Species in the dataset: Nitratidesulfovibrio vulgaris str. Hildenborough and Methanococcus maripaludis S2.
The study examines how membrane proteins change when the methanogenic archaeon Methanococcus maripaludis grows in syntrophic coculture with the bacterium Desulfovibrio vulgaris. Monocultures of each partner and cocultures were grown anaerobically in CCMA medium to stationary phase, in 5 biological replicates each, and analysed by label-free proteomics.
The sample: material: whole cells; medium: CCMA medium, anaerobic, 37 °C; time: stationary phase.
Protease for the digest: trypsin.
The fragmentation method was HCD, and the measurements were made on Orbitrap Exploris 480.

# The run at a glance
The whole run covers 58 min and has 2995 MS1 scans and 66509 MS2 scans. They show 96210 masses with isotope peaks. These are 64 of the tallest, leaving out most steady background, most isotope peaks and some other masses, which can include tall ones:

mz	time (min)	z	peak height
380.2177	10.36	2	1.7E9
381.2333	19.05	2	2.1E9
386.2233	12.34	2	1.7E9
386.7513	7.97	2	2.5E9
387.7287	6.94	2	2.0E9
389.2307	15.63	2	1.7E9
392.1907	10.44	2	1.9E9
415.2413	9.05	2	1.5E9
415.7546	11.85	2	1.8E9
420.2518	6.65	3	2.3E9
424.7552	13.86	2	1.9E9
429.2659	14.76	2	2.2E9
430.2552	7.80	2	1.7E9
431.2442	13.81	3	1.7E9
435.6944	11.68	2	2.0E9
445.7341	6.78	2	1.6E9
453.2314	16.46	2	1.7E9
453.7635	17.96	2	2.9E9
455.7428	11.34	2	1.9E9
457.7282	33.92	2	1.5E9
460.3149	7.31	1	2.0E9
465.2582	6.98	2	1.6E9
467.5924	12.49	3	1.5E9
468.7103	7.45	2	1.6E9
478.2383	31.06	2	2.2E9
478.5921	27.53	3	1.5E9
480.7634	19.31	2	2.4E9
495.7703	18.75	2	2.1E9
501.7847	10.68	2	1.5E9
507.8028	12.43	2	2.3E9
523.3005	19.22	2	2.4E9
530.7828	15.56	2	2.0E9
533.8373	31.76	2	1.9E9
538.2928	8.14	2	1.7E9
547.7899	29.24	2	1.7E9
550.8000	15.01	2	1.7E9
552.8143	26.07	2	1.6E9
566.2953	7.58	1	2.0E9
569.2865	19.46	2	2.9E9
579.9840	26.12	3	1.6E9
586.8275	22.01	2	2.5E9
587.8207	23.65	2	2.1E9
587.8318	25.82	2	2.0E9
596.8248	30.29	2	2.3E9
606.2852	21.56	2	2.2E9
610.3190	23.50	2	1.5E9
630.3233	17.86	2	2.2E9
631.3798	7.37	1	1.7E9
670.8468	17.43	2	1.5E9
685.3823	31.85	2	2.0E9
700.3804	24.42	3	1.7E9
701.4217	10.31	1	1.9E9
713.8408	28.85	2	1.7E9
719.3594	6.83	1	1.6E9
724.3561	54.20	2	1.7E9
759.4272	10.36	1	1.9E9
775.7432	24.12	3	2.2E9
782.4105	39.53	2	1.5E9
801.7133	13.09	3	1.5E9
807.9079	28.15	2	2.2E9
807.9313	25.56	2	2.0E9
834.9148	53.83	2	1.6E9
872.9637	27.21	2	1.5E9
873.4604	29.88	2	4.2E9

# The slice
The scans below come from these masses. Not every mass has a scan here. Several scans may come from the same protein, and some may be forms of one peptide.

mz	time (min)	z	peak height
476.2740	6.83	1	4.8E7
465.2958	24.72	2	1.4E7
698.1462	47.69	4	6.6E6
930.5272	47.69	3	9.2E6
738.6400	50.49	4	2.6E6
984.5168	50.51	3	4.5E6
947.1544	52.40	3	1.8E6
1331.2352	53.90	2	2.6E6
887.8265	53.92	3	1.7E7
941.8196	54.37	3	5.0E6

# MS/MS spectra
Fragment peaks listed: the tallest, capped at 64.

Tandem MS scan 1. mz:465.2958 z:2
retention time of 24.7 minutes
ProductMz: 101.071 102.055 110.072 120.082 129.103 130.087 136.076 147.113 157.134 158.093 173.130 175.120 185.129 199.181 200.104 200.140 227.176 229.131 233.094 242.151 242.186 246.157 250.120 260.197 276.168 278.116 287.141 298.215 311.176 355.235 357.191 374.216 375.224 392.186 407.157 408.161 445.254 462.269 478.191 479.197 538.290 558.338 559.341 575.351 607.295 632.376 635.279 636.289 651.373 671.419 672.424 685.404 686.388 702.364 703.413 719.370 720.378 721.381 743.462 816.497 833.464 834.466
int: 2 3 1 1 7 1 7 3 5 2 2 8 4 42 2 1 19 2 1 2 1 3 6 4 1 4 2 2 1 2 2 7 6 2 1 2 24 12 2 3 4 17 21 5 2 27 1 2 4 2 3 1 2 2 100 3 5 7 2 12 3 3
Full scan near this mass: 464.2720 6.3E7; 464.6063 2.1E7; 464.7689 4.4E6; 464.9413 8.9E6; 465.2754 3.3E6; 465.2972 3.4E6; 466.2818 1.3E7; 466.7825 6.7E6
Top candidate: LLAGLSVTR
Reliability: 0.99
Peak identities: 157.134 = int LA-CO; 158.093 = y_1-NH3; 175.120 = y_1; 185.129 = int LA; 199.181 = a_2; 227.176 = b_2; 242.151 = int LAG; 276.168 = y_2; 298.215 = b_3; 355.235 = b_4; 462.269 = y_4; 575.351 = y_5; 632.376 = y_6; 685.404 = y_7-H2O; 686.388 = y_7-NH3; 703.413 = y_7; 816.497 = y_8
Likely interfering peptide: IKNYEAILAQAR (3+, m/z 463.94): 242.186 = b_2; 246.157 = y_2; 374.216 = y_3; 445.254 = y_4; 558.338 = y_5; 671.419 = y_6

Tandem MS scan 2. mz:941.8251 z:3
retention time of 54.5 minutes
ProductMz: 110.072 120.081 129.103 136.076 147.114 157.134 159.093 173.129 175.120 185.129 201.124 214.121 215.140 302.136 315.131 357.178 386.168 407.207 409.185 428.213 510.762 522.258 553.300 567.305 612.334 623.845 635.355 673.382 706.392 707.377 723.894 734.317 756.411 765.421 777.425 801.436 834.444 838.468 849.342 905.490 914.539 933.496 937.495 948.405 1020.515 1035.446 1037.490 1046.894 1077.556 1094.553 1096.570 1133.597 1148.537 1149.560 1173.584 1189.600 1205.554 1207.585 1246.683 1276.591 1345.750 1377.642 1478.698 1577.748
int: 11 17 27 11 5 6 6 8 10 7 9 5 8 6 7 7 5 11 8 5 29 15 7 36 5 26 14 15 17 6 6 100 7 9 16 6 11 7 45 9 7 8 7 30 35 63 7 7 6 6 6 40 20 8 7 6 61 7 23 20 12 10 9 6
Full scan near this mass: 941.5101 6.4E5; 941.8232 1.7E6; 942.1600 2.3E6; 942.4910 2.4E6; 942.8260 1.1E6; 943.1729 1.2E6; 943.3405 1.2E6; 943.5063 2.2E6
Top candidate: GVHDLLAAGADLIVTTAGLSVDPDDMTR
Reliability: 0.90
Peak identities: 110.072 = H immonium; 129.103 = a_2; 157.134 = int LA-CO; 173.129 = int VT-CO; 175.120 = y_1; 185.129 = int LA; 201.124 = int VT; 302.136 = int SVD; 315.131 = int AGAD; 357.178 = int GADL; 407.207 = y_3; 409.185 = b_4; 510.762 = b_11²⁺; 567.305 = b_12²⁺; 623.845 = b_13²⁺; 635.355 = b_6; 673.382 = b_14²⁺; 706.392 = b_7; 723.894 = b_15²⁺; 734.317 = y_6; 765.421 = b_16-H2O²⁺; 777.425 = b_8; 834.444 = b_9; 838.468 = b_18²⁺; 849.342 = y_7; 905.490 = b_10; 948.405 = y_8; 1020.515 = b_11; 1035.446 = y_9; 1133.597 = b_12; 1148.537 = y_10; 1205.554 = y_11; 1246.683 = b_13; 1276.591 = y_12; 1345.750 = b_14; 1377.642 = y_13; 1478.698 = y_14; 1577.748 = y_15

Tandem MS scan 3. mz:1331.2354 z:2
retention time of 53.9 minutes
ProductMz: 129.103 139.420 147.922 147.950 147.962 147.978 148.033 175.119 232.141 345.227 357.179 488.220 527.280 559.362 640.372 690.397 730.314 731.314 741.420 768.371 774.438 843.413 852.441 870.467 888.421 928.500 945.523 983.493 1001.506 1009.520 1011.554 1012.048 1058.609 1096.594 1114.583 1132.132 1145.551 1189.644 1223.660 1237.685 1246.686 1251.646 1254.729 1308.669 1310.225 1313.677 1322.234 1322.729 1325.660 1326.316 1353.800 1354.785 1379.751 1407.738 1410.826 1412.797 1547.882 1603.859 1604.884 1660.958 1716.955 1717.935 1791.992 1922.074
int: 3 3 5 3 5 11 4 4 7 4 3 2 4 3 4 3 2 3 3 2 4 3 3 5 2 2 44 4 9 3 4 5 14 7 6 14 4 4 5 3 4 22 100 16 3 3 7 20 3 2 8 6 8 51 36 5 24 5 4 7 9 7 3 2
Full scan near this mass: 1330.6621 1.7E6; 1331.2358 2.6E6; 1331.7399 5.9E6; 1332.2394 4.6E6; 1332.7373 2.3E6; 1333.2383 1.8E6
Top candidate: GLLDAGLTEMLHGVPVLPGTMTLIGR
Reliability: 0.99
Peak identities: 175.119 = y_1; 232.141 = y_2; 345.227 = y_3; 357.179 = int LDAG; 488.220 = int PGTMT; 527.280 = b_6; 559.362 = y_5; 640.372 = b_7; 690.397 = y_6; 741.420 = b_8; 774.438 = y_15²⁺; 852.441 = b_9-H2O; 870.467 = b_9; 928.500 = y_9-NH3; 945.523 = y_9; 983.493 = b_10-H2O; 1001.506 = b_10; 1011.554 = y_19²⁺; 1012.048 = y_19²⁺ 13C; 1058.609 = y_10; 1096.594 = y_21²⁺; 1114.583 = b_11; 1132.132 = y_22²⁺; 1189.644 = y_23²⁺; 1223.660 = a_12; 1237.685 = y_12-NH3; 1251.646 = b_12; 1254.729 = y_12; 1308.669 = b_13; 1322.234 = prec-H2O²⁺; 1322.729 = prec-NH3²⁺; 1353.800 = y_13; 1379.751 = a_14; 1407.738 = b_14; 1410.826 = y_14; 1547.882 = y_15; 1603.859 = b_16; 1660.958 = y_16; 1716.955 = b_17; 1791.992 = y_17

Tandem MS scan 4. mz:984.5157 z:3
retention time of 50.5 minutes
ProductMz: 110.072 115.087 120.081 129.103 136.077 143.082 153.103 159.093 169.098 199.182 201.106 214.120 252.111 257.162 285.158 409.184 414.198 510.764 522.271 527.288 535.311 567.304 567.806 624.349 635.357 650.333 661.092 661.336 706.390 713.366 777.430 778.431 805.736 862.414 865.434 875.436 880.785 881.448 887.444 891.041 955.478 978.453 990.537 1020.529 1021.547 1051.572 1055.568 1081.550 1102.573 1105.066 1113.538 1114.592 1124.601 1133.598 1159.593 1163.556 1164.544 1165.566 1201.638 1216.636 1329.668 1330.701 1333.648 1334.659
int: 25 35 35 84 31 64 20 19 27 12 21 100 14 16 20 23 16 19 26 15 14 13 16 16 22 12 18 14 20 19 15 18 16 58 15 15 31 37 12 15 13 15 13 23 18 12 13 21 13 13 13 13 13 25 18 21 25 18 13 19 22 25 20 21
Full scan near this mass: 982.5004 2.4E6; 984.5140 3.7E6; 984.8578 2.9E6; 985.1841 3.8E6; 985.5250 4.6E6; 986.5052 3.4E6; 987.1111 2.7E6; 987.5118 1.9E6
Against scan 2, the neutral mass is about 128.07 Da heavier. The peaks in common include that scan's b_4, b_6, b_7, b_8, b_11, b_11²⁺, b_12 and b_12²⁺. Moved by the same mass: that scan's y_11 to 1333.648 (y_12 here).
Top candidate: GVHDLLAAGADLIVTTAGLSVDPDDMTRK
Reliability: 0.90
Peak identities: 110.072 = H immonium; 129.103 = a_2; 409.184 = b_4; 510.764 = b_11²⁺; 522.271 = b_5; 535.311 = y_4; 567.304 = b_12²⁺; 567.806 = b_12²⁺ 13C; 635.357 = b_6; 650.333 = y_5; 706.390 = b_7; 777.430 = b_8; 862.414 = y_7; 1020.529 = b_11; 1114.592 = y_22-H2O²⁺; 1133.598 = b_12; 1163.556 = y_10; 1329.668 = y_26²⁺; 1333.648 = y_12; 1334.659 = y_12 13C

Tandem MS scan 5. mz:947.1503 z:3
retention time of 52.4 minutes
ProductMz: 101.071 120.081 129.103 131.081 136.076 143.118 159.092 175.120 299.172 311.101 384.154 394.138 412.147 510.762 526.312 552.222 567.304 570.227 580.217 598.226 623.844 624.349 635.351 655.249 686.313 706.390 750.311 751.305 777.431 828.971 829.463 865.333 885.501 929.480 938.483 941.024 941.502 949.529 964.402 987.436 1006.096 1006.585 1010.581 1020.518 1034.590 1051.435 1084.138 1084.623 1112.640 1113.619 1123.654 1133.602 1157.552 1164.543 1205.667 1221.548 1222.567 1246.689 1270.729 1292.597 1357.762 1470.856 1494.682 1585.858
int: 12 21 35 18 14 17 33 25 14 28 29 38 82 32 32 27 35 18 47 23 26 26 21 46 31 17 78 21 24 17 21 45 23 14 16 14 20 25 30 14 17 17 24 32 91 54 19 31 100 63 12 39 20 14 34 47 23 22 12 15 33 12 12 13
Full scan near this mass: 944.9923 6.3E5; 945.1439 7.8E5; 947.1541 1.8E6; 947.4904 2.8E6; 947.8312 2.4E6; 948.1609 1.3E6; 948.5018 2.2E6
Compared with scan 2, the neutral mass is about 15.98 Da heavier. Recurring here: scan 2's b_8, b_11, b_11²⁺, b_12, b_12²⁺, b_13, b_13²⁺ and y_1. Moved by the same mass: that scan's y_7 to 865.333, y_8 to 964.402, y_9 to 1051.435, y_11 to 1221.548, y_14 to 1494.682.
Top candidate: GVHDLLAAGADLIVTTAGLSVDPDDM[Oxidation]TR
Reliability: 0.99
Peak identities: 129.103 = a_2; 175.120 = y_1; 510.762 = b_11²⁺; 567.304 = b_12²⁺; 623.844 = b_13²⁺; 624.349 = b_13²⁺ 13C; 635.351 = b_6; 686.313 = y_6-CH4SO; 706.390 = b_7; 750.311 = y_6; 777.431 = b_8; 829.463 = b_18-H2O²⁺; 865.333 = y_7; 964.402 = y_8; 987.436 = y_9-CH4SO; 1020.518 = b_11; 1051.435 = y_9; 1133.602 = b_12; 1157.552 = y_11-CH4SO; 1164.543 = y_10; 1221.548 = y_11; 1246.689 = b_13; 1292.597 = y_12; 1494.682 = y_14

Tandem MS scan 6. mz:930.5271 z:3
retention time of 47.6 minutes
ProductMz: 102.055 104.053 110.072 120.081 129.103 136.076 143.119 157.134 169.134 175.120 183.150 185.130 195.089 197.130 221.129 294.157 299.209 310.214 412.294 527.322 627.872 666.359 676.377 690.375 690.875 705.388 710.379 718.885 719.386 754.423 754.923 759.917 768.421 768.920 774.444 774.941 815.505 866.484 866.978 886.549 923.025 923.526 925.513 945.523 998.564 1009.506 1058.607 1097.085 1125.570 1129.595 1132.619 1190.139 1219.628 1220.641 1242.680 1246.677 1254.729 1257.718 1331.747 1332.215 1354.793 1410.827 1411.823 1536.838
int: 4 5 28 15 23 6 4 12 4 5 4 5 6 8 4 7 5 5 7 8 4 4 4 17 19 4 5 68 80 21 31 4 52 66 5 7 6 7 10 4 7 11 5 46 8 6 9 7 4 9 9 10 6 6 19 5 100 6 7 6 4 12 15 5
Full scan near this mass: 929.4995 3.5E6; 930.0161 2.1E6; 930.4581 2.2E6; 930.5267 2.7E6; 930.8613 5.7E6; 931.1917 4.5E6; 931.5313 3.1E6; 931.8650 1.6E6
Compared with scan 3, this peptide measures about 128.10 Da heavier. The peaks in common include that scan's y_1, y_9, y_10, y_12, y_14 and y_15²⁺. Moved by the same mass: scan 3's b_9 to 998.564 (b_10 here), b_10 to 1129.595 (b_11 here), b_11 to 1242.680 (b_12 here).
Top candidate: KGLLDAGLTEMLHGVPVLPGTMTLIGR
Reliability: 0.90
Peak identities: 102.055 = E immonium; 104.053 = M immonium; 110.072 = H immonium; 169.134 = int VP-CO; 175.120 = y_1; 195.089 = int HG; 197.130 = int VP; 294.157 = int HGV; 299.209 = b_3; 310.214 = int PVL; 412.294 = b_4; 527.322 = b_5; 627.872 = y_12²⁺; 690.375 = b_13²⁺; 690.875 = b_13²⁺ 13C; 710.379 = b_14-NH3²⁺; 718.885 = b_14²⁺; 719.386 = b_14²⁺ 13C; 768.421 = b_15²⁺; 768.920 = b_15²⁺ 13C; 774.444 = y_15²⁺; 774.941 = y_15²⁺ 13C; 866.484 = b_17²⁺; 923.025 = b_18²⁺; 923.526 = b_18²⁺ 13C; 945.523 = y_9; 998.564 = b_10; 1058.607 = y_10; 1129.595 = b_11; 1242.680 = b_12; 1254.729 = y_12; 1410.827 = y_14; 1411.823 = y_14 13C

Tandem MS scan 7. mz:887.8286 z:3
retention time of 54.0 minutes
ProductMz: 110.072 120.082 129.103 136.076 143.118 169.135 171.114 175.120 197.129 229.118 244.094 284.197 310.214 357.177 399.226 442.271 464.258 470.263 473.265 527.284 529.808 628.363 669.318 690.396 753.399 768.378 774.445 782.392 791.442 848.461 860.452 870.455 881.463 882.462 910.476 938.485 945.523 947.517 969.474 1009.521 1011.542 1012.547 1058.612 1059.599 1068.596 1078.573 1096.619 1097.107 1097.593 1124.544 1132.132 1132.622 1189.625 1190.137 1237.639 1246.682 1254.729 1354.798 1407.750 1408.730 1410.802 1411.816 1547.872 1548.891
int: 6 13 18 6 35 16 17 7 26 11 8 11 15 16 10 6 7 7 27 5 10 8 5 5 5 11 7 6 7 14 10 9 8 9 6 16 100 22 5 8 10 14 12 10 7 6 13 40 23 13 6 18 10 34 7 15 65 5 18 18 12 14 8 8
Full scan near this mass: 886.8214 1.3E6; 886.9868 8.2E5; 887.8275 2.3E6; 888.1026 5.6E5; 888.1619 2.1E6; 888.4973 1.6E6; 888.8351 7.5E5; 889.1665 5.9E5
The same neutral mass as scan 3, at another charge and at about the same time. Shared peaks include that scan's y_10, y_12, y_14, y_15, y_15²⁺, y_19²⁺, y_22²⁺ and y_23²⁺.
Top candidate: GLLDAGLTEMLHGVPVLPGTMTLIGR
Reliability: 0.99
Peak identities: 110.072 = H immonium; 143.118 = a_2; 169.135 = int VP-CO; 171.114 = b_2; 175.120 = y_1; 197.129 = int VP; 229.118 = int LD; 244.094 = int DAG; 284.197 = b_3; 310.214 = int PVL; 357.177 = int LDAG; 399.226 = b_4; 442.271 = a_5; 464.258 = y_9-H2O²⁺; 470.263 = b_5; 473.265 = y_9²⁺; 527.284 = b_6; 529.808 = y_10²⁺; 690.396 = y_6; 774.445 = y_15²⁺; 791.442 = y_7; 848.461 = y_8; 870.455 = b_9; 945.523 = y_9; 1011.542 = y_19²⁺; 1058.612 = y_10; 1096.619 = y_21²⁺; 1132.132 = y_22²⁺; 1189.625 = y_23²⁺; 1237.639 = y_24-NH3²⁺; 1254.729 = y_12; 1407.750 = b_14; 1410.802 = y_14; 1411.816 = y_14 13C; 1547.872 = y_15

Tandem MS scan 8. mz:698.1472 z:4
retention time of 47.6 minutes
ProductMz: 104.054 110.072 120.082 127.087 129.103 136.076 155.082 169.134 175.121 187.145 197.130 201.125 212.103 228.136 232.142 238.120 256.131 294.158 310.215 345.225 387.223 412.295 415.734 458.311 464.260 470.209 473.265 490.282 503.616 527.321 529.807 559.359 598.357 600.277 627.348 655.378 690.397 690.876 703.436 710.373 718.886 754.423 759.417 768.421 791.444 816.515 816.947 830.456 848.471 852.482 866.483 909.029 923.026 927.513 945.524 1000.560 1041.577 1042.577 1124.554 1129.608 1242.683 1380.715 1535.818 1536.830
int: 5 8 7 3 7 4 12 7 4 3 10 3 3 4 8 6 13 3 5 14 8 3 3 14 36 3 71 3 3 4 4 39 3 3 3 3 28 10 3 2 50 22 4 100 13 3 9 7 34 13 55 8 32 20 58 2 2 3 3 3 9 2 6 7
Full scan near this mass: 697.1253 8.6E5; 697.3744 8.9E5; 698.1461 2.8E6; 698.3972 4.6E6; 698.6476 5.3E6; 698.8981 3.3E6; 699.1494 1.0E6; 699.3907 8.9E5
Same neutral mass as scan 6, at another charge and at about the same time. Shared peaks include scan 6's b_11, b_12, b_14²⁺, b_15²⁺, b_17²⁺, b_18²⁺, y_1 and y_9.
Top candidate: KGLLDAGLTEMLHGVPVLPGTMTLIGR
Reliability: 0.99
Peak identities: 104.054 = M immonium; 110.072 = H immonium; 127.087 = int PG-CO; 155.082 = int PG; 169.134 = int VP-CO; 175.121 = y_1; 197.130 = int VP; 232.142 = y_2; 238.120 = int PGT-H2O; 256.131 = int PGT; 294.158 = int HGV; 310.215 = int PVL; 345.225 = y_3; 387.223 = y_7-H2O²⁺; 412.295 = b_4; 415.734 = y_8-H2O²⁺; 458.311 = y_4; 464.260 = y_9-H2O²⁺; 473.265 = y_9²⁺; 527.321 = b_5; 529.807 = y_10²⁺; 559.359 = y_5; 598.357 = b_6; 655.378 = b_7; 690.397 = y_6; 710.373 = b_14-NH3²⁺; 718.886 = b_14²⁺; 759.417 = b_15-H2O²⁺; 768.421 = b_15²⁺; 791.444 = y_7; 816.947 = b_16²⁺; 830.456 = y_8-H2O; 848.471 = y_8; 852.482 = b_9-NH3; 866.483 = b_17²⁺; 923.026 = b_18²⁺; 927.513 = y_9-H2O; 945.524 = y_9; 1041.577 = y_10-NH3; 1042.577 = y_10-NH3 13C; 1129.608 = b_11; 1242.683 = b_12; 1535.818 = b_15; 1536.830 = b_15 13C

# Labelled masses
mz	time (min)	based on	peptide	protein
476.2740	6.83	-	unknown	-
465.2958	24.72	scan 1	LLAGLSVTR	Tungsten formylmethanofuran dehydrogenase family protein/molybdopterin binding protein (Q72FN8)
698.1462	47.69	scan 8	KGLLDAGLTEMLHGVPVLPGTMTLIGR	Tungsten formylmethanofuran dehydrogenase family protein/molybdopterin binding protein (Q72FN8)
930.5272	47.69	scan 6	KGLLDAGLTEMLHGVPVLPGTMTLIGR	Tungsten formylmethanofuran dehydrogenase family protein/molybdopterin binding protein (Q72FN8)
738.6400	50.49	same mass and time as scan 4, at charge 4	GVHDLLAAGADLIVTTAGLSVDPDDMTRK	Tungsten formylmethanofuran dehydrogenase family protein/molybdopterin binding protein (Q72FN8)
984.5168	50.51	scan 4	GVHDLLAAGADLIVTTAGLSVDPDDMTRK	Tungsten formylmethanofuran dehydrogenase family protein/molybdopterin binding protein (Q72FN8)
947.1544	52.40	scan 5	GVHDLLAAGADLIVTTAGLSVDPDDM[Oxidation]TR	Tungsten formylmethanofuran dehydrogenase family protein/molybdopterin binding protein (Q72FN8)
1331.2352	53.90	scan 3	GLLDAGLTEMLHGVPVLPGTMTLIGR	Tungsten formylmethanofuran dehydrogenase family protein/molybdopterin binding protein (Q72FN8)
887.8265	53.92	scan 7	GLLDAGLTEMLHGVPVLPGTMTLIGR	Tungsten formylmethanofuran dehydrogenase family protein/molybdopterin binding protein (Q72FN8)
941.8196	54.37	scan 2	GVHDLLAAGADLIVTTAGLSVDPDDMTR	Tungsten formylmethanofuran dehydrogenase family protein/molybdopterin binding protein (Q72FN8)

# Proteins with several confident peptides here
- Scans 1, 2, 3, 4, 5, 6, 7 and 8: 5 peptides of Tungsten formylmethanofuran dehydrogenase family protein/molybdopterin binding protein (DVU_0175, Q72FN8, Nitratidesulfovibrio vulgaris). These scans cover residues 425-479 and 507-515 of its 543 residues.